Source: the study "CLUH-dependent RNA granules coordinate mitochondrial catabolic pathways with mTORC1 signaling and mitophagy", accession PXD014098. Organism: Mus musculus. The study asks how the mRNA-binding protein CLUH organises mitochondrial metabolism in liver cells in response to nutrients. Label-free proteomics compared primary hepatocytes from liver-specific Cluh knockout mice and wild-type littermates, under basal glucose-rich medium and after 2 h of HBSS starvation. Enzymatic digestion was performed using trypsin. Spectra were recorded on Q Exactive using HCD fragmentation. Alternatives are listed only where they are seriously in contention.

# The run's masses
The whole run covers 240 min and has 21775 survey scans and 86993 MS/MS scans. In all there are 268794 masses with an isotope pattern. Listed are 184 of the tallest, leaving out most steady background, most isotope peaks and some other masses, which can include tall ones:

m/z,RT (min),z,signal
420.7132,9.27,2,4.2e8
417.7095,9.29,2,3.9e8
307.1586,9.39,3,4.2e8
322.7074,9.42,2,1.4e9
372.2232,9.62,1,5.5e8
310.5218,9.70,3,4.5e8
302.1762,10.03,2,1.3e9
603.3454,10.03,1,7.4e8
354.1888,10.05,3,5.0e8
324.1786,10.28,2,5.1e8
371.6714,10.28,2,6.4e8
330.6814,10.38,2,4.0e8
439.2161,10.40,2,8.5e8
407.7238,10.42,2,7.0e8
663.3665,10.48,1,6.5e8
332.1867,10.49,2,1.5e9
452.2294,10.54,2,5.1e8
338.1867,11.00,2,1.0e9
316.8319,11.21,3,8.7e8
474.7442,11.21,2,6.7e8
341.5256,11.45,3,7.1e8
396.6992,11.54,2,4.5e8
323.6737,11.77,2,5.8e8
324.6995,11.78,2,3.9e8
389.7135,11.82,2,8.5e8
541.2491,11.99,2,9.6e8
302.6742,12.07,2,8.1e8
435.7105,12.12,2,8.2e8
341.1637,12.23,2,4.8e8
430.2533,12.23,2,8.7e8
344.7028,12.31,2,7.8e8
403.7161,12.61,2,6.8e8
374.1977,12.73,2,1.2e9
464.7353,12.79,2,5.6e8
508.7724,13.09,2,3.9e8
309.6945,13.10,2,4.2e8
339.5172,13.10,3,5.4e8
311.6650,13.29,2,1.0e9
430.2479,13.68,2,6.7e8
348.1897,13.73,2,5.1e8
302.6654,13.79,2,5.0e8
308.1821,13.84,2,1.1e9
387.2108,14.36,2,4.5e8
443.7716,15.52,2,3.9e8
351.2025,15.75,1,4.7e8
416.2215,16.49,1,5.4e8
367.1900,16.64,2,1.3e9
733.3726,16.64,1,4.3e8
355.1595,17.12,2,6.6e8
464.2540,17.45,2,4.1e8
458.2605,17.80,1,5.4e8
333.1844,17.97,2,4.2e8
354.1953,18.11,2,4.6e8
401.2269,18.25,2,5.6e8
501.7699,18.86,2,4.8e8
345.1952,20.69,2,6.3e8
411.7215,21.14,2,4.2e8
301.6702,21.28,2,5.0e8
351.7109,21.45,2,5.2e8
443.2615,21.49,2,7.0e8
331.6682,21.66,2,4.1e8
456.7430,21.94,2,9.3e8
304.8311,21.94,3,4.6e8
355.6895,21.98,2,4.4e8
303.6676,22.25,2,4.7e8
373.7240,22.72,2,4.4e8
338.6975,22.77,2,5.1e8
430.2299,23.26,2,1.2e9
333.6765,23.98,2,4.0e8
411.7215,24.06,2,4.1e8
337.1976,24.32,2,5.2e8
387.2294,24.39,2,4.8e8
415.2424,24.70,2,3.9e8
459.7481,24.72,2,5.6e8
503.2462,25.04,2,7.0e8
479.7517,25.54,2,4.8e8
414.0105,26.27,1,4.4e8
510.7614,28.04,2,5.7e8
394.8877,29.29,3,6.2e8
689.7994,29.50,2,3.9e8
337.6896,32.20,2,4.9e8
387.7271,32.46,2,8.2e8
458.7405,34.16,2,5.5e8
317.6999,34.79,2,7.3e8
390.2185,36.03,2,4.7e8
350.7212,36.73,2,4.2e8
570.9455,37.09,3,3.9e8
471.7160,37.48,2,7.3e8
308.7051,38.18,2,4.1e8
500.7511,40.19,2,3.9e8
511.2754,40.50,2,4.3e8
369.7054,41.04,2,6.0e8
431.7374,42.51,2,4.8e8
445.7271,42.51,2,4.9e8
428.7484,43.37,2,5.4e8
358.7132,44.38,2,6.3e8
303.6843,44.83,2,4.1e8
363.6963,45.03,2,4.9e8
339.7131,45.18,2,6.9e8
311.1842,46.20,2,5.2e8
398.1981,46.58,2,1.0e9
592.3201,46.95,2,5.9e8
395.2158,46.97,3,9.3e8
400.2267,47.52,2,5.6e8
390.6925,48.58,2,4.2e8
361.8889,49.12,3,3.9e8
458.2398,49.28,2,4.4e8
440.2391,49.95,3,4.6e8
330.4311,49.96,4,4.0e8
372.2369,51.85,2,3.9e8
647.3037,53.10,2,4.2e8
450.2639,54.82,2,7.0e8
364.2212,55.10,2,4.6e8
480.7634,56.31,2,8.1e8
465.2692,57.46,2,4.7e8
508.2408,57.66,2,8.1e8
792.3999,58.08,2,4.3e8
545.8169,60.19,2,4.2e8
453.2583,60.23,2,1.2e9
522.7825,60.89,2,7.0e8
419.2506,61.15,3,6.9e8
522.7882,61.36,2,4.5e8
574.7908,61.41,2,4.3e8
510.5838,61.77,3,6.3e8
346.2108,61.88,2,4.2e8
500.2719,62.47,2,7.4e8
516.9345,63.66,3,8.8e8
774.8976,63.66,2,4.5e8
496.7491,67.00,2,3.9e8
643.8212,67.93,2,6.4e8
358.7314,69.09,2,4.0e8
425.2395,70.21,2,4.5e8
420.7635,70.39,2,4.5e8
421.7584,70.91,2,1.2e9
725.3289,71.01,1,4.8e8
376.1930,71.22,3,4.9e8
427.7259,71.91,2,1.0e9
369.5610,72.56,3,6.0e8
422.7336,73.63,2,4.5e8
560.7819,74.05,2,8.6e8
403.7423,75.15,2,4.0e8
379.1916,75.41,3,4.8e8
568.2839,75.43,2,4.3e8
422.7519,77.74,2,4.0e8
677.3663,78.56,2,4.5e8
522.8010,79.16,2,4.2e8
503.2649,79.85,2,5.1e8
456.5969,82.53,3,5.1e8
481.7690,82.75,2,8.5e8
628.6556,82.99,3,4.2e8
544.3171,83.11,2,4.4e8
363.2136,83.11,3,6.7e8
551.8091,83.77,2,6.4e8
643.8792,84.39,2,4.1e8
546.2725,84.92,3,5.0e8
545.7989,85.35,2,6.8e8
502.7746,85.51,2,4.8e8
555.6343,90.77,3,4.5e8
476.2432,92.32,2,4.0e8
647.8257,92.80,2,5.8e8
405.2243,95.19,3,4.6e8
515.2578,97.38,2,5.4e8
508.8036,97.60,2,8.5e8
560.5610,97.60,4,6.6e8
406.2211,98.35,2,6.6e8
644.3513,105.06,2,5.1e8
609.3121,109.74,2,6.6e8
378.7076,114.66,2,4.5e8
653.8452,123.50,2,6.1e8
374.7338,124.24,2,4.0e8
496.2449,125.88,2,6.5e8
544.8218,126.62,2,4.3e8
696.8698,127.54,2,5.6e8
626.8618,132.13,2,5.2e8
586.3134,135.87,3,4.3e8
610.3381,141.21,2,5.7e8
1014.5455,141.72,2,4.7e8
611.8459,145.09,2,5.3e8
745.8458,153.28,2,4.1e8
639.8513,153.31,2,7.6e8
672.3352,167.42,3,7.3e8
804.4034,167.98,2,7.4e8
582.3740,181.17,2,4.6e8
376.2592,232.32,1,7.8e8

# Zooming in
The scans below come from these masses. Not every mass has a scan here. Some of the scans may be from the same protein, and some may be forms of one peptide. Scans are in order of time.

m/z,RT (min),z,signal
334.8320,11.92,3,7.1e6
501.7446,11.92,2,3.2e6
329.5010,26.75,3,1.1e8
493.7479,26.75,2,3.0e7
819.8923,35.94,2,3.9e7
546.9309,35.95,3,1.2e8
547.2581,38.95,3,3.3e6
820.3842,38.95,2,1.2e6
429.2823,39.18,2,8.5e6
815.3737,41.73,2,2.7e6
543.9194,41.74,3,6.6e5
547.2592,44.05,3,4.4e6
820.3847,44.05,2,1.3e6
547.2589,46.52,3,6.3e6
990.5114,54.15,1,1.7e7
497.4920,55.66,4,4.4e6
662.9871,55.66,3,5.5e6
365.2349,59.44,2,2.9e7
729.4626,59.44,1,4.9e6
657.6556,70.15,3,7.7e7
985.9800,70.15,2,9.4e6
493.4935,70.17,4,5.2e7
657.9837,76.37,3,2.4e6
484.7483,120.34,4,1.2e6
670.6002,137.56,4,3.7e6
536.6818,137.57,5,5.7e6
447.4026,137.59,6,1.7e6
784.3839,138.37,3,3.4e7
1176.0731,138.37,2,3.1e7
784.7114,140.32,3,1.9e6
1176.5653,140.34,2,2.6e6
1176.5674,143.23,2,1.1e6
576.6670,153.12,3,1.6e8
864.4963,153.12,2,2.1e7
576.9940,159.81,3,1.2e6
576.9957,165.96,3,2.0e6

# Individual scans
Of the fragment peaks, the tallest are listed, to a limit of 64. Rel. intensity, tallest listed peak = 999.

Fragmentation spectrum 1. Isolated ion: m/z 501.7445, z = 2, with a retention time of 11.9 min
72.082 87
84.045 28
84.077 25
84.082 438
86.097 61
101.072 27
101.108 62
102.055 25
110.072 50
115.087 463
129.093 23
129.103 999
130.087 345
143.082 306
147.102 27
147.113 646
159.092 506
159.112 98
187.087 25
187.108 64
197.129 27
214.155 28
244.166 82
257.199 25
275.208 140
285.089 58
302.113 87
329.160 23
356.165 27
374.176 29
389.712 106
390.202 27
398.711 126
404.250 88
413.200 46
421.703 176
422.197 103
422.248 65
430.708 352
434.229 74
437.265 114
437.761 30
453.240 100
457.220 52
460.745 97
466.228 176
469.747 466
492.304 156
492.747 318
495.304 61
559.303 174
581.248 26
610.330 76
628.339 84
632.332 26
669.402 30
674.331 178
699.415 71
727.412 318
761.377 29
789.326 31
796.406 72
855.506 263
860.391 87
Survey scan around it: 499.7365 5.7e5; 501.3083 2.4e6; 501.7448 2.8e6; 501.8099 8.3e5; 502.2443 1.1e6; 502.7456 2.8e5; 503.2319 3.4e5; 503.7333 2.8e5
Best match: AAWDHM[Oxidation]KK (high, 99%)
From: Peroxisomal multifunctional enzyme type 2 (Hsd17b4, P51660)
Matched peaks: imm K-NH3 (84.082) | imm K (101.108) | imm H (110.072) | a(2) (115.087) | y(1)-H2O (129.103) | y(1)-NH3 (130.087) | b(2) (143.082) | y(1) (147.113) | imm W (159.092) | y(2)-H2O (257.199) | y(2) (275.208) | int WD (302.113) | b(3) (329.160) | y(6)-CH4SO 2+ (398.711) | int HM[Oxidation]K (413.200) | y(6)-H2O 2+ (421.703) | y(6)-NH3 2+ (422.197) | y(3) (422.248) | y(6) 2+ (430.708) | y(7)-CH4SO 2+ (434.229) | y(7)-H2O 2+ (457.220) | y(7) 2+ (466.228) | p-CH4SO 2+ (469.747) | y(4)-CH4SO (495.304) | y(4) (559.303) | b(5) (581.248) | y(5)-CH4SO (610.330) | y(5) (674.331) | y(6)-CH4SO (796.406)

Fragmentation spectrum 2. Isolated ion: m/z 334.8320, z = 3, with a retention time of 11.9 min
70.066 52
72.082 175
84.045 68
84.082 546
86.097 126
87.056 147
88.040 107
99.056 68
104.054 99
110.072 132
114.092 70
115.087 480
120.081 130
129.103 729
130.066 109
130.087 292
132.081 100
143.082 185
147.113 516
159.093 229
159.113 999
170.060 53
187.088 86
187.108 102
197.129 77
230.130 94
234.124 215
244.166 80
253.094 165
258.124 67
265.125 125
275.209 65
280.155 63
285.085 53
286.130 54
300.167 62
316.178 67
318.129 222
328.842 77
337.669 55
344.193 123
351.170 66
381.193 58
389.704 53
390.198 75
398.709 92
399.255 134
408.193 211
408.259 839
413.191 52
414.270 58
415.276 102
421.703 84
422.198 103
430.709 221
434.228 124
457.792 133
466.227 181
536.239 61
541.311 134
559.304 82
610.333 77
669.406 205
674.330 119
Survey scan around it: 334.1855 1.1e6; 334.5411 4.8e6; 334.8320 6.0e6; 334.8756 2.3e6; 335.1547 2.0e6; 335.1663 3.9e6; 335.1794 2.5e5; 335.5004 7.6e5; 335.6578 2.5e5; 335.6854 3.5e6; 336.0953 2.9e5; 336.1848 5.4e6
The same neutral mass as scan 1, at another charge and at about the same time. The peaks in common include scan 1's b(2), y(1), y(2), y(4), y(5), y(6) 2+ and y(7) 2+.
Best match: AAWDHM[Oxidation]KK (high, 99%)
From: Peroxisomal multifunctional enzyme type 2 (Hsd17b4, P51660)
Matched peaks: imm K-NH3 (84.082) | imm D (88.040) | imm M (104.054) | imm H (110.072) | a(2) (115.087) | y(1)-H2O (129.103) | y(1)-NH3 (130.087) | b(2) (143.082) | y(1) (147.113) | imm W (159.093) | y(2) (275.209) | y(4) 2+ (280.155) | y(5) 2+ (337.669) | y(6)-CH4SO 2+ (398.709) | y(6)-H2O 2+ (421.703) | y(6)-NH3 2+ (422.198) | y(6) 2+ (430.709) | y(7)-CH4SO 2+ (434.228) | y(7) 2+ (466.227) | y(4) (559.304) | y(5)-CH4SO (610.333) | y(5) (674.330)

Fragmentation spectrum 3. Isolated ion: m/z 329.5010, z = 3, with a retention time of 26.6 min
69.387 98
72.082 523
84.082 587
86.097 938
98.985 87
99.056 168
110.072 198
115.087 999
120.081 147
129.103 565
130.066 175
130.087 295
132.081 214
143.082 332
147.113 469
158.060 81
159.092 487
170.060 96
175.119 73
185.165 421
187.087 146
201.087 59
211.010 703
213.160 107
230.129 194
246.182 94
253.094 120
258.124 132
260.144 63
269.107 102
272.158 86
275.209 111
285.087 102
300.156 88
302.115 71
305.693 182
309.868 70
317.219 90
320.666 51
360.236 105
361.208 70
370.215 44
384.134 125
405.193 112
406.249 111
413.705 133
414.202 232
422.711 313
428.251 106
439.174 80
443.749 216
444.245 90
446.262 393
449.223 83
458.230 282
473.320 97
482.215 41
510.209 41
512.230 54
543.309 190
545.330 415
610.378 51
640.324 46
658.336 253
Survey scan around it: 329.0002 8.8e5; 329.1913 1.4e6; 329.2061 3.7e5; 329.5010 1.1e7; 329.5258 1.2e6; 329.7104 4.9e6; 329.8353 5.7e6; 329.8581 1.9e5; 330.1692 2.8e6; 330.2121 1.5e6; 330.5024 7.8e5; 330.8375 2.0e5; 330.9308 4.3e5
Relative to scan 2, this peptide measures about 15.99 Da lighter. The peaks in common include that scan's b(2), y(1) and y(2). Moved by the same mass, divided by the ion's charge: that scan's y(4) to 543.309, y(4) 2+ to 272.158, y(5) to 658.336, y(6) 2+ to 422.711, y(7) 2+ to 458.230.
Best match: AAWDHMKK (high, 99%)
From: Peroxisomal multifunctional enzyme type 2 (Hsd17b4, P51660)
Matched peaks: imm K-NH3 (84.082) | imm H (110.072) | a(2) (115.087) | y(1)-H2O (129.103) | y(1)-NH3 (130.087) | b(2) (143.082) | y(1) (147.113) | imm W (159.092) | y(4) 2+ (272.158) | y(2) (275.209) | y(5)-H2O 2+ (320.666) | int DHM (384.134) | y(3) (406.249) | y(6)-H2O 2+ (413.705) | y(6)-NH3 2+ (414.202) | y(6) 2+ (422.711) | int WDH (439.174) | y(7)-H2O 2+ (449.223) | y(7) 2+ (458.230) | int AWDH (510.209) | int DHMK (512.230) | y(4) (543.309) | y(5)-H2O (640.324) | y(5) (658.336)

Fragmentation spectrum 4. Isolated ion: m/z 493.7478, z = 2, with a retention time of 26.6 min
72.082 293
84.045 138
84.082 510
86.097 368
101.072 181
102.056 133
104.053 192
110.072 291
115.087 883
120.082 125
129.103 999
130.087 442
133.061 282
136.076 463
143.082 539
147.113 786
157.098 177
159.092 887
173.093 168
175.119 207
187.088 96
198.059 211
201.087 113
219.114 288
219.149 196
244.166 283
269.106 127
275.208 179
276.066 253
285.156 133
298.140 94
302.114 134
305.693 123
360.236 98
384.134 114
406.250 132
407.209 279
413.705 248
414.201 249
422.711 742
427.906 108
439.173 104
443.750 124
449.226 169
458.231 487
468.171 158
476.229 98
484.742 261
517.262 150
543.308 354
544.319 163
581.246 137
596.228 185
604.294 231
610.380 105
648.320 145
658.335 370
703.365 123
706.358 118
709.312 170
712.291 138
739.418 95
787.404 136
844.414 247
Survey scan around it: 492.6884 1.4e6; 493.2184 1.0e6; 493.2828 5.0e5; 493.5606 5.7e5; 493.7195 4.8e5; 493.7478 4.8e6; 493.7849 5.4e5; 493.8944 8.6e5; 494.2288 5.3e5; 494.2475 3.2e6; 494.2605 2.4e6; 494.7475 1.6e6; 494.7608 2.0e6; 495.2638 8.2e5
The same neutral mass as scan 3, at another charge and at about the same time. The peaks in common include scan 3's b(2), y(1), y(2), y(3), y(4), y(5), y(6) 2+ and y(7) 2+.
Best match: AAWDHMKK (high, 99%)
From: Peroxisomal multifunctional enzyme type 2 (Hsd17b4, P51660)
Matched peaks: imm K-NH3 (84.082) | imm M (104.053) | imm H (110.072) | a(2) (115.087) | y(1)-H2O (129.103) | y(1)-NH3 (130.087) | b(2) (143.082) | y(1) (147.113) | imm W (159.092) | int HM (269.106) | y(2) (275.208) | int WD (302.114) | int DHM (384.134) | y(3) (406.250) | y(6)-H2O 2+ (413.705) | y(6)-NH3 2+ (414.201) | y(6) 2+ (422.711) | int WDH (439.173) | y(7)-H2O 2+ (449.226) | y(7) 2+ (458.231) | p-H2O 2+ (484.742) | y(4) (543.308) | b(5) (581.246) | y(5) (658.335) | b(6) (712.291) | y(6) (844.414)

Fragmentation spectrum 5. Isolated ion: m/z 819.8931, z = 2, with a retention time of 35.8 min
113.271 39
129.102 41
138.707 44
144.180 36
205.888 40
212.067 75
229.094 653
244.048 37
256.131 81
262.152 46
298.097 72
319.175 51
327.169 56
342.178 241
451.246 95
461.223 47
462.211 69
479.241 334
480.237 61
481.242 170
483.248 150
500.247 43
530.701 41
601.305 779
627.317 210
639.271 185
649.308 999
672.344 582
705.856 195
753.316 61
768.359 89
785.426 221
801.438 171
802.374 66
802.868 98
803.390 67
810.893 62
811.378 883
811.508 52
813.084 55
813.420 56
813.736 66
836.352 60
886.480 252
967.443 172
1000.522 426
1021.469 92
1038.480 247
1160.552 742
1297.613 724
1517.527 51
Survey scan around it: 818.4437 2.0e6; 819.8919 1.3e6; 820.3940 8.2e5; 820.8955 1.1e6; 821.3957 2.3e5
Best match: NNIHC[Carbamidomethyl]NTIAPNAGSR (high, 99%)
From: Peroxisomal multifunctional enzyme type 2 (Hsd17b4, P51660)
Matched peaks: b(2)-NH3 (212.067) | b(2) (229.094) | y(2) (262.152) | int HC[Carbamidomethyl] (298.097) | y(3) (319.175) | b(3) (342.178) | a(4) (451.246) | b(4)-H2O (461.223) | b(4)-NH3 (462.211) | b(4) (479.241) | y(6) (601.305) | b(5) (639.271) | y(12) 2+ (649.308) | y(7) (672.344) | y(13) 2+ (705.856) | b(6) (753.316) | y(8) (785.426) | p-H2O 2+ (810.893) | p-NH3 2+ (811.378) | b(7)-H2O (836.352) | y(9) (886.480) | b(8) (967.443) | y(10) (1000.522) | b(9) (1038.480) | y(11) (1160.552) | y(12) (1297.613)

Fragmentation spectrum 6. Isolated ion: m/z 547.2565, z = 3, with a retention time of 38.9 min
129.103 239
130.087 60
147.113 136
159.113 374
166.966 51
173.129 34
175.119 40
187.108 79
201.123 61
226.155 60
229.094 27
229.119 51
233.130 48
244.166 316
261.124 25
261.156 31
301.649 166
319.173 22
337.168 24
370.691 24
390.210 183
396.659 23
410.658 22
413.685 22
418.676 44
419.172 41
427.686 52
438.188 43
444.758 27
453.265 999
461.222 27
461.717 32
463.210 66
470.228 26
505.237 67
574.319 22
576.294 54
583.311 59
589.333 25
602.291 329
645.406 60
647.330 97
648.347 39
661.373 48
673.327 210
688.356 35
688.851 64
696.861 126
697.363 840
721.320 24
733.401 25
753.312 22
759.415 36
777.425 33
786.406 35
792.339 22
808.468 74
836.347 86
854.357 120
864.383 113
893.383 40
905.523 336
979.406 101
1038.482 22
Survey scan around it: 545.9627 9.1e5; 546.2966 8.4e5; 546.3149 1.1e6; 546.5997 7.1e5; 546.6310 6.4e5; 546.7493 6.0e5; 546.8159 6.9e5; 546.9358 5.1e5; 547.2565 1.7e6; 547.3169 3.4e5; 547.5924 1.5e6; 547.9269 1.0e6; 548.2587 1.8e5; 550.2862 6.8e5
Against scan 5, the neutral mass is about 0.98 Da heavier. Shared peaks include scan 5's b(2), b(6), b(9) and y(3). Moved by the same mass: that scan's y(6) to 602.291, y(7) to 673.327, y(8) to 786.406.
Best match: NNIHC[Carbamidomethyl]NTIAPN[Deamidated]AGSR (high, 99%)
From: Peroxisomal multifunctional enzyme type 2 (Hsd17b4, P51660)
Matched peaks: y(1) (175.119) | b(2) (229.094) | y(6) 2+ (301.649) | y(3) (319.173) | y(7) 2+ (337.168) | y(4) (390.210) | b(7)-H2O 2+ (418.676) | b(7)-NH3 2+ (419.172) | b(7) 2+ (427.686) | b(4)-H2O (461.222) | y(5) (505.237) | y(6) (602.291) | y(7) (673.327) | b(6) (753.312) | y(8) (786.406) | b(7)-H2O (836.347) | b(7) (854.357) | b(9) (1038.482)

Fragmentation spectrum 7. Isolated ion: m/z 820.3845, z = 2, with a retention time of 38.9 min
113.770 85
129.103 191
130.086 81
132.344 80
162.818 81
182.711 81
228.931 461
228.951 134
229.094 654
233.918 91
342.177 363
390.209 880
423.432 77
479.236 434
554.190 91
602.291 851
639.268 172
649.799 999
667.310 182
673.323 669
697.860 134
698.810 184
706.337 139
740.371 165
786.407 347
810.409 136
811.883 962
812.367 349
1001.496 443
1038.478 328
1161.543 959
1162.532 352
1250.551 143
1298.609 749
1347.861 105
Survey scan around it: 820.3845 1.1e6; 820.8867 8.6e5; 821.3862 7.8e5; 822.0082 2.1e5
Same neutral mass as scan 6, in a different charge state and at about the same time. Recurring here: scan 6's b(2), b(9), y(4), y(6), y(7) and y(8).
Best match: NNIHC[Carbamidomethyl]NTIAPN[Deamidated]AGSR (high, 99%)
From: Peroxisomal multifunctional enzyme type 2 (Hsd17b4, P51660)
Matched peaks: b(2) (229.094) | b(3) (342.177) | y(4) (390.209) | b(4) (479.236) | y(6) (602.291) | b(5) (639.268) | y(12) 2+ (649.799) | y(7) (673.323) | y(13) 2+ (706.337) | y(8) (786.407) | p-NH3 2+ (811.883) | y(10) (1001.496) | b(9) (1038.478) | y(11) (1161.543) | b(11) (1250.551) | y(12) (1298.609)

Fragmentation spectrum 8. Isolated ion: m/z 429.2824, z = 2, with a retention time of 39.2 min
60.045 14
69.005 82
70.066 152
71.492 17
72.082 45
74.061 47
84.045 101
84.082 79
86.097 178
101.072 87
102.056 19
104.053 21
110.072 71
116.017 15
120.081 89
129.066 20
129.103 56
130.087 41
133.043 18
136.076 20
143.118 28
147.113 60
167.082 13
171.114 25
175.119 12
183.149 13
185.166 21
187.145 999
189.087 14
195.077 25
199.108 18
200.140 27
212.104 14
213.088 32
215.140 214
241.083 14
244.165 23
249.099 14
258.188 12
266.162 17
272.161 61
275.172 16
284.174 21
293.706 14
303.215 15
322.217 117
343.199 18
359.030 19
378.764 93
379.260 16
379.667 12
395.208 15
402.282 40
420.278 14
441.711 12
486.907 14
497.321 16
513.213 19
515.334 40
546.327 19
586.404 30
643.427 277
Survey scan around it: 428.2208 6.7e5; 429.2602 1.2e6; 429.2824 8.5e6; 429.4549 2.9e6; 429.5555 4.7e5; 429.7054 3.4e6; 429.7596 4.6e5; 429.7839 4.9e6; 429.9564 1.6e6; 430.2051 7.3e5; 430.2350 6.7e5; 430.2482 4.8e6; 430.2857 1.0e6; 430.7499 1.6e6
Best match: TLGAIVRK (high, 99%)
From: Peroxisomal multifunctional enzyme type 2 (Hsd17b4, P51660)
Matched peaks: imm V (72.082) | a(1) (74.061) | imm K-NH3 (84.082) | imm L/I (86.097) | int GA-CO (101.072) | int GA (129.066) | y(1)-H2O (129.103) | y(1)-NH3 (130.087) | int LG-CO (143.118) | y(1) (147.113) | int LG (171.114) | a(2) (187.145) | b(2) (215.140) | a(3) (244.165) | y(4) 2+ (258.188) | b(3) (272.161) | y(5) 2+ (293.706) | y(2) (303.215) | y(6) 2+ (322.217) | b(4) (343.199) | y(7) 2+ (378.764) | y(3) (402.282) | p-H2O 2+ (420.278) | y(5) (586.404) | y(6) (643.427)

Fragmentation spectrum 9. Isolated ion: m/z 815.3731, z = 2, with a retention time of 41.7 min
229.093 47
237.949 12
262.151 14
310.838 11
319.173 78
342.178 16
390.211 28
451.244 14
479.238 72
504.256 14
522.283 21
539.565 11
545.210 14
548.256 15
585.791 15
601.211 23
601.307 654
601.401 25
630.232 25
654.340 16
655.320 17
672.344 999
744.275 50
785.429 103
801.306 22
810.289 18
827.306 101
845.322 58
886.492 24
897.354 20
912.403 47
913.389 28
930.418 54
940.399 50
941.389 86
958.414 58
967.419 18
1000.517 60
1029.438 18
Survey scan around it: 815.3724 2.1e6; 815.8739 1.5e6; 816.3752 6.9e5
Against scan 5, the neutral mass is about 9.04 Da lighter. The peaks in common include that scan's b(3), b(4), y(2), y(3), y(6), y(7), y(8) and y(10). Moved by the same mass: that scan's b(5) to 630.232, b(6) to 744.275, b(8) to 958.414, b(9) to 1029.438.
Best match: NNIHC[Trioxidation]NTIAPNAGSR (fairly high, 90%)
From: Peroxisomal multifunctional enzyme type 2 (Hsd17b4, P51660)
Matched peaks: b(2) (229.093) | y(2) (262.151) | y(3) (319.173) | b(3) (342.178) | y(4) (390.211) | a(4) (451.244) | b(4) (479.238) | y(5) (504.256) | y(6) (601.307) | b(5) (630.232) | y(7)-H2O (654.340) | y(7)-NH3 (655.320) | y(7) (672.344) | b(6) (744.275) | y(8) (785.429) | b(7)-H2O (827.306) | b(7) (845.322) | a(8) (930.418) | b(8)-H2O (940.399) | b(8)-NH3 (941.389) | b(8) (958.414) | y(10) (1000.517) | b(9) (1029.438)

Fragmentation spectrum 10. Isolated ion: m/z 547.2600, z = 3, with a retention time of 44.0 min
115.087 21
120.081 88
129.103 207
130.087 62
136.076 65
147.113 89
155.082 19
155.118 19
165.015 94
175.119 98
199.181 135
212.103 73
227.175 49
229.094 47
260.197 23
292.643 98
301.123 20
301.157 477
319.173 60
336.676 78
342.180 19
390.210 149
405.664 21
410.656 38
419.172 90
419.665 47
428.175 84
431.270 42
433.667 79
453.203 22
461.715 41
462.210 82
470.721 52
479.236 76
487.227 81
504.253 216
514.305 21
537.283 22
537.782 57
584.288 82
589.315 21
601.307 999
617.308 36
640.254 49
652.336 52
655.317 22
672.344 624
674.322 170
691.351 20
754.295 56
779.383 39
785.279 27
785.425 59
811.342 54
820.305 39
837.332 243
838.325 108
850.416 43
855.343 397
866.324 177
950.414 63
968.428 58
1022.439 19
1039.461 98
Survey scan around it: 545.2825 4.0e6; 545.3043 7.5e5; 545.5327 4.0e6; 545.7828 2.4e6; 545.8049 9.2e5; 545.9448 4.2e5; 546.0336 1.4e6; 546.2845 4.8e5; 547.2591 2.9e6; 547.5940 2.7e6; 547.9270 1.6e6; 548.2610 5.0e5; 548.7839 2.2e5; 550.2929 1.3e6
Same neutral mass as scan 7, in a different charge state, but 5 min later. A modification may sit on another residue here, which would move the fragments between the two sites. Shared peaks include that scan's b(2), b(3), b(4) and y(4).
Best match: NNIHC[Carbamidomethyl]N[Deamidated]TIAPNAGSR (fairly high, 90%)
From: Peroxisomal multifunctional enzyme type 2 (Hsd17b4, P51660)
Matched peaks: y(1) (175.119) | int PN (212.103) | b(2) (229.094) | y(6)-NH3 2+ (292.643) | y(6) 2+ (301.157) | y(3) (319.173) | y(7) 2+ (336.676) | b(3) (342.180) | y(4) (390.210) | b(7)-H2O 2+ (419.172) | b(7)-NH3 2+ (419.665) | b(7) 2+ (428.175) | b(4)-NH3 (462.210) | b(4) (479.236) | y(5)-NH3 (487.227) | y(5) (504.253) | y(6) (601.307) | y(7)-NH3 (655.317) | y(7) (672.344) | b(6) (754.295) | y(8) (785.425) | b(7)-H2O (837.332) | b(7)-NH3 (838.325) | b(7) (855.343) | b(8)-H2O (950.414) | b(8) (968.428) | b(9)-NH3 (1022.439) | b(9) (1039.461)

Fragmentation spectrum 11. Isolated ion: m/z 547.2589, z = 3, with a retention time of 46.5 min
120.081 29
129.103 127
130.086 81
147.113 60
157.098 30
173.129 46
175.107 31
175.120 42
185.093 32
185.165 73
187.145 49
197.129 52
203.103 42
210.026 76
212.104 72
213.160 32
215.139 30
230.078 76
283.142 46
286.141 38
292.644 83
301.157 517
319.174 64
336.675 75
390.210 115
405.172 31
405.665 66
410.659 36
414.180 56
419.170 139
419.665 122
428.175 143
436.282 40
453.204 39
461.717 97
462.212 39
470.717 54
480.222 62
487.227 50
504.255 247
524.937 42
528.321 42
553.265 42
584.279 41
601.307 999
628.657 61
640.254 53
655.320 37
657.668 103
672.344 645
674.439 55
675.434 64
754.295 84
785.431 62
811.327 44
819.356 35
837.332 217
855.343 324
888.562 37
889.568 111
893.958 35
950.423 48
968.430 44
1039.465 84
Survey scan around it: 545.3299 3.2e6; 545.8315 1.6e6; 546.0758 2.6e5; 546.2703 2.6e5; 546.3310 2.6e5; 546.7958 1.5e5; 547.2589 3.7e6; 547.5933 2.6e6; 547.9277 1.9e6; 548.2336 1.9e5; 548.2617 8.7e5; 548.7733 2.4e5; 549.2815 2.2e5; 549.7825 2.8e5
Same precursor as scan 10, but 2 min later. A modification may sit on another residue here, which would move the fragments between the two sites. The peaks in common include that scan's y(3), y(4), y(5), y(6), y(6) 2+, y(7), y(7) 2+ and y(8).
Best match: N[Deamidated]NIHC[Carbamidomethyl]NTIAPNAGSR (medium, 75%) or NN[Deamidated]IHC[Carbamidomethyl]NTIAPNAGSR (very low, 20%)
Too few site-determining ions to place the modification firmly.
From: Peroxisomal multifunctional enzyme type 2 (Hsd17b4, P51660)
Matched peaks under the best match: y(1) (175.120) | int TI-CO (187.145) | int TI-H2O (197.129) | int PN (212.104) | int TI (215.139) | b(2) (230.078) | int APN (283.142) | y(6)-NH3 2+ (292.644) | y(6) 2+ (301.157) | y(3) (319.174) | y(7) 2+ (336.675) | y(4) (390.210) | b(7)-H2O 2+ (419.170) | b(7)-NH3 2+ (419.665) | b(7) 2+ (428.175) | b(4)-H2O (462.212) | b(4) (480.222) | y(5)-NH3 (487.227) | y(5) (504.255) | y(6)-NH3 (584.279) | y(6) (601.307) | b(5) (640.254) | y(7)-NH3 (655.320) | y(7) (672.344) | b(6) (754.295) | y(8) (785.431) | b(7)-H2O (837.332) | b(7) (855.343) | b(8)-H2O (950.423) | b(8) (968.430) | b(9) (1039.465)

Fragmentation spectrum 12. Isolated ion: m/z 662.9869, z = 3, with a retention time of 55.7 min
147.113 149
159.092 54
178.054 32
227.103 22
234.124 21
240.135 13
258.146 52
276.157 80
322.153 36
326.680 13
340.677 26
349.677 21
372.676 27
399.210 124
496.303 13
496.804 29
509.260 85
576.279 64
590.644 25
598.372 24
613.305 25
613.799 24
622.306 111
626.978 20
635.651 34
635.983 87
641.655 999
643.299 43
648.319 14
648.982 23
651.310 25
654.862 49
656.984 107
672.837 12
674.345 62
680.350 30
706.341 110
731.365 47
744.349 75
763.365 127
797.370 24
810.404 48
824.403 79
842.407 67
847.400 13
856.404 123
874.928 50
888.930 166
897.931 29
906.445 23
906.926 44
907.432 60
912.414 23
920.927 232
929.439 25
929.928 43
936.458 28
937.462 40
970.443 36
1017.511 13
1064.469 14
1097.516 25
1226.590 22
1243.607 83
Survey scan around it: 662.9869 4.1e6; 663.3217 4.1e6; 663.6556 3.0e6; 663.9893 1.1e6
Best match: RNQPM[Oxidation]TPEAVRDNWEK (high, 99%)
From: Peroxisomal multifunctional enzyme type 2 (Hsd17b4, P51660)
Matched peaks: y(1) (147.113) | imm W (159.092) | int PE (227.103) | y(2)-H2O (258.146) | y(2) (276.157) | b(5) 2+ (322.153) | b(6) 2+ (372.676) | b(3) (399.210) | y(8) 2+ (509.260) | y(4) (576.279) | y(10)-H2O 2+ (613.305) | y(10)-NH3 2+ (613.799) | y(10) 2+ (622.306) | p-CH4SO 3+ (641.655) | b(5) (643.299) | p-H2O 3+ (656.984) | y(11) 2+ (672.837) | b(6)-CH4SO (680.350) | b(12) 2+ (706.341) | b(6) (744.349) | b(13) 2+ (763.365) | y(6) (847.400) | b(14) 2+ (856.404) | b(8)-CH4SO (906.445) | y(15)-H2O 2+ (906.926) | y(15)-H2O 2+ M+1 (907.432) | b(15)-NH3 2+ (912.414) | b(15) 2+ (920.927) | b(8) (970.443) | y(8) (1017.511) | y(10)-NH3 (1226.590) | y(10) (1243.607)

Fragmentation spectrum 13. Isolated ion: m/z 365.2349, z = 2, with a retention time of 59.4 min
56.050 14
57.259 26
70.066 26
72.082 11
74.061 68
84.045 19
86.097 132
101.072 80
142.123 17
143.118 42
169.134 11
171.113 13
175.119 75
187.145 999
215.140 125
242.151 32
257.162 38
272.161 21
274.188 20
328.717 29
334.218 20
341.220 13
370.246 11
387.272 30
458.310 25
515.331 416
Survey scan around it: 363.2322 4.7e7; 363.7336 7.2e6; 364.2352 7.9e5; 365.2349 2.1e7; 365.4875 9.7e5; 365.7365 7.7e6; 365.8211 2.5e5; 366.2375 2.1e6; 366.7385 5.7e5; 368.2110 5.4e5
Relative to scan 8, this peptide measures about 128.10 Da lighter. The peaks in common include scan 8's b(2) and b(3). Moved by the same mass: scan 8's y(2) to 175.119 (y(1) here), y(3) to 274.188 (y(2) here), y(5) to 458.310 (y(4) here), y(6) to 515.331 (y(5) here).
Best match: TLGAIVR (high, 99%)
From: Peroxisomal multifunctional enzyme type 2 (Hsd17b4, P51660)
Matched peaks: imm V (72.082) | a(1) (74.061) | imm L/I (86.097) | int LG-CO (143.118) | int LG (171.113) | y(1) (175.119) | a(2) (187.145) | b(2) (215.140) | int LGA (242.151) | y(2)-NH3 (257.162) | b(3) (272.161) | y(2) (274.188) | int GAIV (341.220) | y(3)-NH3 (370.246) | y(3) (387.272) | y(4) (458.310) | y(5) (515.331)

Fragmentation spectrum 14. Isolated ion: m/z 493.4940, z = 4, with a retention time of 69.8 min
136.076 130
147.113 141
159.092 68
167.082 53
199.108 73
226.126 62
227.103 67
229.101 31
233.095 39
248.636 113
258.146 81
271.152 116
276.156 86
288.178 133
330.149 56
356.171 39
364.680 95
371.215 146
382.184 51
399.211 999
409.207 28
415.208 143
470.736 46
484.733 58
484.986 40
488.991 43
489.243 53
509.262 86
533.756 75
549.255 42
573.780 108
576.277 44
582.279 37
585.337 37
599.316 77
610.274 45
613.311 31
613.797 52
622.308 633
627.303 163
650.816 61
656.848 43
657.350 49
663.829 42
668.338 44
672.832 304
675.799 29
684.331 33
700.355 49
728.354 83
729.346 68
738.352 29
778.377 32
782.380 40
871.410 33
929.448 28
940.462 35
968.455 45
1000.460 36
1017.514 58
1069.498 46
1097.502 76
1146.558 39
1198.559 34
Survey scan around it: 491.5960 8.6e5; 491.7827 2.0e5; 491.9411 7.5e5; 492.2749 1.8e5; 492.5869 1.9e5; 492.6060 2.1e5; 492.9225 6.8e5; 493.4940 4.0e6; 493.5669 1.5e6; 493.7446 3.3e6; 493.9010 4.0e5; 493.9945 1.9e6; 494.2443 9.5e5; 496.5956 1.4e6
Against scan 12, the neutral mass is about 15.99 Da lighter. The peaks in common include that scan's b(3), y(1), y(2), y(4), y(8), y(8) 2+, y(10) 2+ and y(11) 2+. Shifted by that mass, divided by the ion's charge: scan 12's b(5) to 627.303, b(6) to 728.354, b(6) 2+ to 364.680.
Best match: RNQPMTPEAVRDNWEK (high, 99%)
From: Peroxisomal multifunctional enzyme type 2 (Hsd17b4, P51660)
Matched peaks: y(1) (147.113) | imm W (159.092) | int TP (199.108) | int PE (227.103) | int PM (229.101) | int MT (233.095) | b(4) 2+ (248.636) | y(2)-H2O (258.146) | b(2) (271.152) | y(2) (276.156) | int PMT (330.149) | b(6)-NH3 2+ (356.171) | b(6) 2+ (364.680) | a(3) (371.215) | b(3)-NH3 (382.184) | b(3) (399.211) | y(10) 3+ (415.208) | p-H2O 4+ (488.991) | p-NH3 4+ (489.243) | y(8) 2+ (509.262) | y(9) 2+ (573.780) | y(4) (576.277) | b(5)-NH3 (610.274) | y(10)-NH3 2+ (613.797) | y(10) 2+ (622.308) | b(5) (627.303) | y(11)-H2O 2+ (663.829) | int PEAVRD (668.338) | y(11) 2+ (672.832) | a(6) (700.355) | b(6) (728.354) | y(12)-H2O 2+ (729.346) | y(12) 2+ (738.352) | y(7)-NH3 (929.448) | y(8) (1017.514) | y(9) (1146.558)

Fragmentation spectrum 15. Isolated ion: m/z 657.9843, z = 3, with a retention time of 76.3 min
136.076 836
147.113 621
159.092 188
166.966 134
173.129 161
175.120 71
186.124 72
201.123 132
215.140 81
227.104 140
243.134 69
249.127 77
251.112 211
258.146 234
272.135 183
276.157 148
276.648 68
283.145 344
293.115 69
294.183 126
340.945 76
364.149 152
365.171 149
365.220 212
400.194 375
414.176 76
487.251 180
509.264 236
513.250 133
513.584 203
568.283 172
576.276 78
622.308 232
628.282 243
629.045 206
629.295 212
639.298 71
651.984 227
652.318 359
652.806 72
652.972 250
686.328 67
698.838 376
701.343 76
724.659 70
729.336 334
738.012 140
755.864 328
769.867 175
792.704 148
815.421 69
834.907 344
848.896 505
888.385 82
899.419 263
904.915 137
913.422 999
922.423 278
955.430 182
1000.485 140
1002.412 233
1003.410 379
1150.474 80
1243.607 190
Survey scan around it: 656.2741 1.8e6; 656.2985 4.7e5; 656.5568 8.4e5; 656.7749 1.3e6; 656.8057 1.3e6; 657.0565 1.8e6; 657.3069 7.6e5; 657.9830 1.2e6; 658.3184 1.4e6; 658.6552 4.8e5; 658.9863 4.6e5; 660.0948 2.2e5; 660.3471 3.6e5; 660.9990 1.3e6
Relative to scan 14, the neutral mass is about 0.98 Da heavier. Recurring here: that scan's y(1), y(2), y(4), y(8) 2+ and y(10) 2+. Moved by the same mass, divided by the ion's charge: scan 14's b(2) to 272.135, b(3) to 400.194, b(4) 2+ to 249.127, b(5) to 628.282, b(6) to 729.336.
Best match: RN[Deamidated]QPMTPEAVRDNWEK (fairly high, 95%) or RNQ[Deamidated]PMTPEAVRDNWEK (very low, 5%)
Too few site-determining ions to place the modification firmly.
From: Peroxisomal multifunctional enzyme type 2 (Hsd17b4, P51660)
Matched peaks under the best match: y(1) (147.113) | imm W (159.092) | int PE (227.104) | b(4) 2+ (249.127) | y(2)-H2O (258.146) | b(2) (272.135) | y(2) (276.157) | b(6) 2+ (365.171) | b(3) (400.194) | y(8) 2+ (509.264) | y(4) (576.276) | y(10) 2+ (622.308) | b(5) (628.282) | p-H2O 3+ (651.984) | p-H2O 3+ M+1 (652.318) | b(12) 2+ (698.838) | a(6) (701.343) | b(6) (729.336) | b(13) 2+ (755.864) | b(14) 2+ (848.896) | y(15)-H2O 2+ (899.419) | b(15) 2+ (913.422) | b(8) (955.430) | y(8)-NH3 (1000.485) | y(10) (1243.607)

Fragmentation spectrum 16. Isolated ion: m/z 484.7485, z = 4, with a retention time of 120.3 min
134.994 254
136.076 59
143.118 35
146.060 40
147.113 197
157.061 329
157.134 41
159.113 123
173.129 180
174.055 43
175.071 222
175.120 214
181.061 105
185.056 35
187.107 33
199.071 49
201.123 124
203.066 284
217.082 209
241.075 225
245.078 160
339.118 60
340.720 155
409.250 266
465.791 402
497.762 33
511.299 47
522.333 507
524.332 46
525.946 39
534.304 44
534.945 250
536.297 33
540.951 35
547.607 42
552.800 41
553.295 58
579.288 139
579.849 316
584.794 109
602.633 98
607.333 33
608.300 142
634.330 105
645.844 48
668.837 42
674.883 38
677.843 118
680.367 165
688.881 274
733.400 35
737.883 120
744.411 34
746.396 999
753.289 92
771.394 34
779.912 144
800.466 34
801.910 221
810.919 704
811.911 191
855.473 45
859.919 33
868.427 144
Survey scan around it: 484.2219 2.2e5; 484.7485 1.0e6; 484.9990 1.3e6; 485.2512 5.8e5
Best match: ISDEDW[Dioxidation]DIIHRVHLR (fairly high, 90%)
From: Peroxisomal multifunctional enzyme type 2 (Hsd17b4, P51660)
Matched peaks: a(2) (173.129) | int SD-CO (175.071) | y(1) (175.120) | int SD-H2O (185.056) | b(2) (201.123) | int SD (203.066) | int DE-CO (217.082) | int DE (245.078) | y(5) 2+ (340.720) | y(6) 2+ (409.250) | y(7) 2+ (465.791) | y(8) 2+ (522.333) | y(4) (524.332) | y(12) 3+ (540.951) | y(13) 3+ (579.288) | y(9) 2+ (579.849) | y(14) 3+ (608.300) | y(10)-NH3 2+ (680.367) | y(10) 2+ (688.881) | y(11)-NH3 2+ (737.883) | y(11) 2+ (746.396) | y(6)-NH3 (800.466) | y(12)-H2O 2+ (801.910) | y(12) 2+ (810.919) | y(13)-NH3 2+ (859.919) | y(13) 2+ (868.427)

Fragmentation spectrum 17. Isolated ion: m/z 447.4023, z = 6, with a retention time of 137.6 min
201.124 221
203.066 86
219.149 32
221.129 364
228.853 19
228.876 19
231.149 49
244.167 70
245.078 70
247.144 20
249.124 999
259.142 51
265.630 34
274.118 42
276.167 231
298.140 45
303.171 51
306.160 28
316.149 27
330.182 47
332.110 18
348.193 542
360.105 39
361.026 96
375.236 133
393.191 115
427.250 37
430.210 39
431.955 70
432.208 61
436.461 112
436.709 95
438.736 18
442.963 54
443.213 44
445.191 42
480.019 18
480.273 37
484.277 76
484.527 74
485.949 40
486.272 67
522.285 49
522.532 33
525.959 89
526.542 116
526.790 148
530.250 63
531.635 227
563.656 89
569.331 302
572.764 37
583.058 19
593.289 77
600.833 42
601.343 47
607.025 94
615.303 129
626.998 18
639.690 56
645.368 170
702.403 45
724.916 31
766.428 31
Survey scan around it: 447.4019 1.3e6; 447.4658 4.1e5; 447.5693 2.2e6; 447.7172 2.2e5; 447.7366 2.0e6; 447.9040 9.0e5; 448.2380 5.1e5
Best match: ISDEDWDIIHRVHLRGSFQVTR (high, 99%)
From: Peroxisomal multifunctional enzyme type 2 (Hsd17b4, P51660)
Matched peaks: b(2) (201.124) | y(2)-NH3 (259.142) | y(2) (276.167) | b(3)-H2O (298.140) | b(3) (316.149) | int SDE (332.110) | int DED (360.105) | y(3) (375.236) | b(4) (445.191) | y(12) 3+ (485.949) | y(4)-NH3 (486.272) | y(13) 3+ (531.635) | y(14) 3+ (569.331) | y(10) 2+ (600.833) | y(15) 3+ (607.025) | y(16) 3+ (645.368)

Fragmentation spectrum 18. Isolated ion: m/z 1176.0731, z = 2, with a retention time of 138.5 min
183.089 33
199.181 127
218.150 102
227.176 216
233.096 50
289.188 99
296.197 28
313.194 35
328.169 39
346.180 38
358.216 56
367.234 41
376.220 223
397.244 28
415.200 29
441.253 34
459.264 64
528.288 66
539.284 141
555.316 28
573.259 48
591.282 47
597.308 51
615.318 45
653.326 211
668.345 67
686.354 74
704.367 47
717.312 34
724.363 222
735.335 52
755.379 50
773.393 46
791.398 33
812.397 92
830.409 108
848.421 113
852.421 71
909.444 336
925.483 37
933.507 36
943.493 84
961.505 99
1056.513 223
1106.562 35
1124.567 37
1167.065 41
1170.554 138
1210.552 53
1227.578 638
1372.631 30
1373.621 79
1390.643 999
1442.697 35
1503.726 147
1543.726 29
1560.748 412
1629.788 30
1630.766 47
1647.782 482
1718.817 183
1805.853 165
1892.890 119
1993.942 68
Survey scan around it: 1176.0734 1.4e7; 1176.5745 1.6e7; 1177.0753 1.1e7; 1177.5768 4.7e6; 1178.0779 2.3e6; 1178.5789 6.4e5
Best match: ILMTSSASGIYGNFGQANYSAAK (high, 99%)
From: Peroxisomal multifunctional enzyme type 2 (Hsd17b4, P51660)
Matched peaks: a(2) (199.181) | y(2) (218.150) | b(2) (227.176) | int MT (233.096) | y(3) (289.188) | int LMT-H2O (328.169) | int LMT (346.180) | b(3) (358.216) | y(4) (376.220) | b(4)-H2O (441.253) | b(4) (459.264) | b(5)-H2O (528.288) | y(5) (539.284) | b(6)-H2O (615.318) | y(6) (653.326) | b(7)-H2O (686.354) | b(7) (704.367) | y(7) (724.363) | b(8)-H2O (773.393) | b(8) (791.398) | b(9)-H2O (830.409) | b(9) (848.421) | y(8) (852.421) | y(9) (909.444) | a(10) (933.507) | b(10)-H2O (943.493) | b(10) (961.505) | y(10) (1056.513) | b(11)-H2O (1106.562) | b(11) (1124.567) | p-H2O 2+ (1167.065) | y(11) (1170.554) | y(12)-NH3 (1210.552) | y(12) (1227.578) | y(13)-H2O (1372.631) | y(13)-NH3 (1373.621) | y(13) (1390.643) | b(14) (1442.697) | y(14) (1503.726) | y(15)-NH3 (1543.726) | y(15) (1560.748) | y(16)-NH3 (1630.766) | y(16) (1647.782) | y(17) (1718.817) | y(18) (1805.853) | y(19) (1892.890) | y(20) (1993.942)

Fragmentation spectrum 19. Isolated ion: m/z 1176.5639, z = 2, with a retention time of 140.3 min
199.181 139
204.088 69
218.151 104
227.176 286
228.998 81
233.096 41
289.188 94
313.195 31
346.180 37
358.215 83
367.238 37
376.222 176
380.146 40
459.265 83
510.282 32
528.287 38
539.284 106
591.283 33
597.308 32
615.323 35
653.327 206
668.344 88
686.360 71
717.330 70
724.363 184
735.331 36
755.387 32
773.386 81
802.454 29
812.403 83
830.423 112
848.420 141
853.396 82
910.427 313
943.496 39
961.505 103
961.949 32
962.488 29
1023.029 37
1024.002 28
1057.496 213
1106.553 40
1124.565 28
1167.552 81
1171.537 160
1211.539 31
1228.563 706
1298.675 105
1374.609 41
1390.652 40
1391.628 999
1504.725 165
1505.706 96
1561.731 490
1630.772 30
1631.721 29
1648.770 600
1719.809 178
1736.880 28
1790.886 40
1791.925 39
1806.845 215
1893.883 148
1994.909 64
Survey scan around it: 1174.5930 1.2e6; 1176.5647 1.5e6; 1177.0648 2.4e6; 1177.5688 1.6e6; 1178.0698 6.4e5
Relative to scan 18, the neutral mass is about 0.98 Da heavier. Shared peaks include scan 18's b(10), b(11), y(2), y(3), y(4), y(5), y(6) and y(7). Moved by the same mass: that scan's y(8) to 853.396, y(9) to 910.427, y(10) to 1057.496, y(11) to 1171.537, y(12) to 1228.563.
Best match: ILMTSSASGIYGNFGQ[Deamidated]ANYSAAK (high, 99%)
From: Peroxisomal multifunctional enzyme type 2 (Hsd17b4, P51660)
Matched peaks: a(2) (199.181) | y(2) (218.151) | b(2) (227.176) | int MT (233.096) | y(3) (289.188) | int LMT (346.180) | b(3) (358.215) | y(4) (376.222) | b(4) (459.265) | b(5)-H2O (528.287) | y(5) (539.284) | b(6)-H2O (615.323) | y(6) (653.327) | b(7)-H2O (686.360) | y(7) (724.363) | b(8)-H2O (773.386) | b(9) (848.420) | y(8) (853.396) | y(9) (910.427) | b(10)-H2O (943.496) | b(10) (961.505) | y(10) (1057.496) | b(11)-H2O (1106.553) | b(11) (1124.565) | p-H2O 2+ (1167.552) | y(11) (1171.537) | y(12)-NH3 (1211.539) | y(12) (1228.563) | y(13)-NH3 (1374.609) | y(13) (1391.628) | y(14) (1504.725) | y(15) (1561.731) | y(16)-H2O (1630.772) | y(16)-NH3 (1631.721) | y(16) (1648.770) | y(17) (1719.809) | y(18) (1806.845) | y(19) (1893.883) | y(20) (1994.909)

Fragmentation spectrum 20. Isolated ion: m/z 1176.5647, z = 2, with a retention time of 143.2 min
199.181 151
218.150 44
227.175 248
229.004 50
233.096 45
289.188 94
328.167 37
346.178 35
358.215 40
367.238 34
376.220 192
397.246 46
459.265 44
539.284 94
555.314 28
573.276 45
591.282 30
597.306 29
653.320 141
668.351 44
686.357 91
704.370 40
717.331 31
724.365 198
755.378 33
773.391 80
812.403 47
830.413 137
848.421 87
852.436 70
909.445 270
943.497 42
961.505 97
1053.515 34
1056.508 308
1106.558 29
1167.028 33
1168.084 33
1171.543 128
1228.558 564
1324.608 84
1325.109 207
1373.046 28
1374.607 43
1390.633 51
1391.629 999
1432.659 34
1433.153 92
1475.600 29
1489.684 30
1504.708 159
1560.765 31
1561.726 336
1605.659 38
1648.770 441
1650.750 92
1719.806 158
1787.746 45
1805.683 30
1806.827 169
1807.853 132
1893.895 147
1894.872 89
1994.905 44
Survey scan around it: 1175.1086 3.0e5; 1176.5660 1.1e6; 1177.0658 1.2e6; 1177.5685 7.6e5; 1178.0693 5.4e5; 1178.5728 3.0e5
The same precursor as scan 19, but 3 min later. A modification may sit on another residue here, which would move the fragments between the two sites. The peaks in common include scan 19's y(12), y(13), y(14), y(15), y(16), y(17), y(18) and y(20).
Best match: ILMTSSASGIYGN[Deamidated]FGQANYSAAK (high, 99%)
From: Peroxisomal multifunctional enzyme type 2 (Hsd17b4, P51660)
Matched peaks: a(2) (199.181) | y(2) (218.150) | b(2) (227.175) | int MT (233.096) | y(3) (289.188) | int LMT-H2O (328.167) | int LMT (346.178) | b(3) (358.215) | y(4) (376.220) | b(4) (459.265) | y(5) (539.284) | y(6) (653.320) | b(7)-H2O (686.357) | b(7) (704.370) | y(7) (724.365) | b(8)-H2O (773.391) | b(9)-H2O (830.413) | b(9) (848.421) | y(9) (909.445) | b(10)-H2O (943.497) | b(10) (961.505) | y(10) (1056.508) | b(11)-H2O (1106.558) | y(11) (1171.543) | y(12) (1228.558) | y(13)-NH3 (1374.607) | y(13) (1391.629) | y(14) (1504.708) | y(15) (1561.726) | y(16) (1648.770) | y(17) (1719.806) | y(18) (1806.827) | y(20) (1994.905)

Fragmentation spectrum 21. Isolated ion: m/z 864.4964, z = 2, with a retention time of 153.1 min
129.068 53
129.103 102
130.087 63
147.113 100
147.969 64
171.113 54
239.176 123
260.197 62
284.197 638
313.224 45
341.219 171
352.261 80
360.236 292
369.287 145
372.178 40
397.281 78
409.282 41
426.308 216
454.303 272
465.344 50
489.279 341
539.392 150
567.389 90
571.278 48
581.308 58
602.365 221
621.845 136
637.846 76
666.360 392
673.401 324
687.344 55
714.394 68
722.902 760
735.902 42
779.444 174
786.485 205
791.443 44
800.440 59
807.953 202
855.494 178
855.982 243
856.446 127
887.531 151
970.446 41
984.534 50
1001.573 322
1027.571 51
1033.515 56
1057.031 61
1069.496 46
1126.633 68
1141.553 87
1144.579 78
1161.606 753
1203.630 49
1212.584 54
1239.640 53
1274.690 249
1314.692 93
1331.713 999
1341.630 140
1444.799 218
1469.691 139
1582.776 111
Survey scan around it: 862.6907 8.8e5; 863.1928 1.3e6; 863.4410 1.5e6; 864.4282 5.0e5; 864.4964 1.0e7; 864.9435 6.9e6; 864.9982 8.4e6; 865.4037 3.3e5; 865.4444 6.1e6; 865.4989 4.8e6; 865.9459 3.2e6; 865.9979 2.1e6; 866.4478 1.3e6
Best match: LGILGLC[Carbamidomethyl]NTLAIEGRK (high, 99%)
From: Peroxisomal multifunctional enzyme type 2 (Hsd17b4, P51660)
Matched peaks: y(1)-H2O (129.103) | y(1)-NH3 (130.087) | y(1) (147.113) | b(2) (171.113) | b(3) (284.197) | int GILG (341.219) | y(3) (360.236) | a(4) (369.287) | b(4) (397.281) | a(5) (426.308) | b(5) (454.303) | y(4) (489.279) | a(6) (539.392) | b(6) (567.389) | y(10) 2+ (581.308) | y(5) (602.365) | y(11) 2+ (637.846) | y(12) 2+ (666.360) | y(6) (673.401) | y(13)-NH3 2+ (714.394) | y(13) 2+ (722.902) | y(14) 2+ (779.444) | y(7) (786.485) | b(15) 2+ (791.443) | y(15) 2+ (807.953) | p-H2O 2+ (855.494) | p-NH3 2+ (855.982) | y(8) (887.531) | y(9) (1001.573) | b(11) (1126.633) | y(10)-NH3 (1144.579) | y(10) (1161.606) | y(11) (1274.690) | y(12)-NH3 (1314.692) | y(12) (1331.713) | y(13) (1444.799)

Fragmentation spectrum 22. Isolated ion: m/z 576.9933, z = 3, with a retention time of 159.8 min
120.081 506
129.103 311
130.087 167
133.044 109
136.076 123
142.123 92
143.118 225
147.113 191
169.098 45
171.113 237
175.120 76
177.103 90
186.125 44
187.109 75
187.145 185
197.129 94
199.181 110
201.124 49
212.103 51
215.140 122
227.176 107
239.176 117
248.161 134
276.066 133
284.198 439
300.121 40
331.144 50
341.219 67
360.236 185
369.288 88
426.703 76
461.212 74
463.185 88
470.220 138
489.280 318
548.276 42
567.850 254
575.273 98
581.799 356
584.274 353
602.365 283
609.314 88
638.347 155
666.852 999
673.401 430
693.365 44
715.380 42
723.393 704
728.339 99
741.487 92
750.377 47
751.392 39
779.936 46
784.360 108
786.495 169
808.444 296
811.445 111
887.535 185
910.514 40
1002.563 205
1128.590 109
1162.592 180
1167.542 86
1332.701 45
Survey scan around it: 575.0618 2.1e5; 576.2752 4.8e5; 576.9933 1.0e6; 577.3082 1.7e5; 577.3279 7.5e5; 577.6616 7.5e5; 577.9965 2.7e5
Compared with scan 21, the neutral mass is about 0.98 Da heavier. Recurring here: that scan's b(2), b(3), y(1), y(3), y(4), y(5), y(6) and y(8). Moved by the same mass, divided by the ion's charge: scan 21's y(9) to 1002.563, y(10) to 1162.592, y(10) 2+ to 581.799, y(11) 2+ to 638.347, y(12) to 1332.701.
Best match: LGILGLC[Carbamidomethyl]N[Deamidated]TLAIEGRK (high, 99%)
From: Peroxisomal multifunctional enzyme type 2 (Hsd17b4, P51660)
Matched peaks: y(1)-H2O (129.103) | y(1)-NH3 (130.087) | imm C(cam) (133.044) | a(2) (143.118) | y(1) (147.113) | b(2) (171.113) | int TL-CO (187.145) | int TL-H2O (197.129) | int IL-CO (199.181) | int TL (215.140) | int IL (227.176) | int C[Carbamidomethyl]N[Deamidated] (276.066) | b(3) (284.198) | int GLC[Carbamidomethyl] (331.144) | int GILG (341.219) | y(3) (360.236) | y(4) (489.280) | y(10) 2+ (581.799) | y(5) (602.365) | y(11) 2+ (638.347) | y(12) 2+ (666.852) | y(6) (673.401) | y(13) 2+ (723.393) | y(14) 2+ (779.936) | y(15) 2+ (808.444) | y(8) (887.535) | y(9) (1002.563) | y(10) (1162.592) | y(12) (1332.701)

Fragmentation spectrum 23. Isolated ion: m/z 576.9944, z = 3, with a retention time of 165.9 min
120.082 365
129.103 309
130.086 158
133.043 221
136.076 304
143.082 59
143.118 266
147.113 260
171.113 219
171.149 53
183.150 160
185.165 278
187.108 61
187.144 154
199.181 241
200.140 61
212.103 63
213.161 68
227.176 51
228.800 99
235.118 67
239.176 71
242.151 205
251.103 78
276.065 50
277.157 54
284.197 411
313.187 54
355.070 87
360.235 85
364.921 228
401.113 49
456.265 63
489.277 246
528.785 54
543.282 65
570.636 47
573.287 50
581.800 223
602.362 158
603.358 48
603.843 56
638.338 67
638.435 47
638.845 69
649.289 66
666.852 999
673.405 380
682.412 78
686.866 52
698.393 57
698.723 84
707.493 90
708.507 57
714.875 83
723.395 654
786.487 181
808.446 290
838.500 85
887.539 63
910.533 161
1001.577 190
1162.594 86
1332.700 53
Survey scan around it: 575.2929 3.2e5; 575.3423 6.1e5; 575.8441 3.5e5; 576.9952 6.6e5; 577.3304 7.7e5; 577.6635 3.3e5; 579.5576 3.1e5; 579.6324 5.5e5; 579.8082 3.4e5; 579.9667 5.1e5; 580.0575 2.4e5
The same precursor as scan 22, but 6 min later. The peaks in common include scan 22's y(8), y(10), y(10) 2+, y(11) 2+, y(12), y(12) 2+, y(13) 2+ and y(15) 2+.
Best match: LGILGLC[Carbamidomethyl]N[Deamidated]TLAIEGRK (high, 98%)
From: Peroxisomal multifunctional enzyme type 2 (Hsd17b4, P51660)
Matched peaks: y(1)-H2O (129.103) | y(1)-NH3 (130.086) | imm C(cam) (133.043) | a(2) (143.118) | y(1) (147.113) | b(2) (171.113) | int IL-CO (199.181) | int IL (227.176) | int C[Carbamidomethyl]N[Deamidated] (276.065) | b(3) (284.197) | y(3) (360.235) | y(4) (489.277) | y(10)-NH3 2+ (573.287) | y(10) 2+ (581.800) | y(5) (602.362) | y(11) 2+ (638.338) | y(11) 2+ M+1 (638.845) | y(12) 2+ (666.852) | y(6) (673.405) | y(13)-NH3 2+ (714.875) | y(13) 2+ (723.395) | y(7) (786.487) | y(15) 2+ (808.446) | y(8) (887.539) | y(10) (1162.594) | y(12) (1332.700)

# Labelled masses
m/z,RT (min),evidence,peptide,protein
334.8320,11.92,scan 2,AAWDHM[Oxidation]KK,Hsd17b4
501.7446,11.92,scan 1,AAWDHM[Oxidation]KK,Hsd17b4
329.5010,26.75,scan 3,AAWDHMKK,Hsd17b4
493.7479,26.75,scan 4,AAWDHMKK,Hsd17b4
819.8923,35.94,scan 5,NNIHC[Carbamidomethyl]NTIAPNAGSR,Hsd17b4
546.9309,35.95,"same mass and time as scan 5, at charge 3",NNIHC[Carbamidomethyl]NTIAPNAGSR,Hsd17b4
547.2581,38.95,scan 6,NNIHC[Carbamidomethyl]NTIAPN[Deamidated]AGSR,Hsd17b4
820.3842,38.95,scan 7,NNIHC[Carbamidomethyl]NTIAPN[Deamidated]AGSR,Hsd17b4
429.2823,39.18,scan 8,TLGAIVRK,Hsd17b4
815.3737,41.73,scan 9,NNIHC[Trioxidation]NTIAPNAGSR,Hsd17b4
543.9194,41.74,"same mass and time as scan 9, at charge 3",NNIHC[Trioxidation]NTIAPNAGSR,Hsd17b4
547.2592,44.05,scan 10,NNIHC[Carbamidomethyl]N[Deamidated]TIAPNAGSR,Hsd17b4
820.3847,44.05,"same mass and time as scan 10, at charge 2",NNIHC[Carbamidomethyl]N[Deamidated]TIAPNAGSR,Hsd17b4
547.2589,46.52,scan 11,N[Deamidated]NIHC[Carbamidomethyl]NTIAPNAGSR (site uncertain),Hsd17b4
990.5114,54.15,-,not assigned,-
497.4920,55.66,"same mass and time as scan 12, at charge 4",RNQPM[Oxidation]TPEAVRDNWEK,Hsd17b4
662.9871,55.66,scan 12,RNQPM[Oxidation]TPEAVRDNWEK,Hsd17b4
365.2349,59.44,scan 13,TLGAIVR,Hsd17b4
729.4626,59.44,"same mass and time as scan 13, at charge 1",TLGAIVR,Hsd17b4
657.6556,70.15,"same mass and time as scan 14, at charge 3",RNQPMTPEAVRDNWEK,Hsd17b4
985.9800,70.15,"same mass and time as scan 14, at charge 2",RNQPMTPEAVRDNWEK,Hsd17b4
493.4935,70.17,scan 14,RNQPMTPEAVRDNWEK,Hsd17b4
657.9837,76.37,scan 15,RN[Deamidated]QPMTPEAVRDNWEK (site uncertain),Hsd17b4
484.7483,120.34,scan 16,ISDEDW[Dioxidation]DIIHRVHLR,Hsd17b4
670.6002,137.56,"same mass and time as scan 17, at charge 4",ISDEDWDIIHRVHLRGSFQVTR,Hsd17b4
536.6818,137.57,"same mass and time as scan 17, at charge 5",ISDEDWDIIHRVHLRGSFQVTR,Hsd17b4
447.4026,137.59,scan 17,ISDEDWDIIHRVHLRGSFQVTR,Hsd17b4
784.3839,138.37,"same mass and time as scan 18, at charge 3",ILMTSSASGIYGNFGQANYSAAK,Hsd17b4
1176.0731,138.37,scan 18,ILMTSSASGIYGNFGQANYSAAK,Hsd17b4
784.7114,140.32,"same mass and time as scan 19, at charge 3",ILMTSSASGIYGNFGQ[Deamidated]ANYSAAK,Hsd17b4
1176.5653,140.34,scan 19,ILMTSSASGIYGNFGQ[Deamidated]ANYSAAK,Hsd17b4
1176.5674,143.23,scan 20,ILMTSSASGIYGN[Deamidated]FGQANYSAAK,Hsd17b4
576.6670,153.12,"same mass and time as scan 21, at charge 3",LGILGLC[Carbamidomethyl]NTLAIEGRK,Hsd17b4
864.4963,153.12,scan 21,LGILGLC[Carbamidomethyl]NTLAIEGRK,Hsd17b4
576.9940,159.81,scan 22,LGILGLC[Carbamidomethyl]N[Deamidated]TLAIEGRK,Hsd17b4
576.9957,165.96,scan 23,LGILGLC[Carbamidomethyl]N[Deamidated]TLAIEGRK,Hsd17b4

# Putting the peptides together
- Scans 1, 2, 3, 4, 5, 6, 7, 8, 9, 10, 11, 12, 13, 14, 15, 16, 17, 18, 19, 20, 21, 22 and 23: 9 peptides of Peroxisomal multifunctional enzyme type 2 (Hsd17b4, P51660). These scans cover residues 111-140, 146-199 and 252-275 of its 735 residues.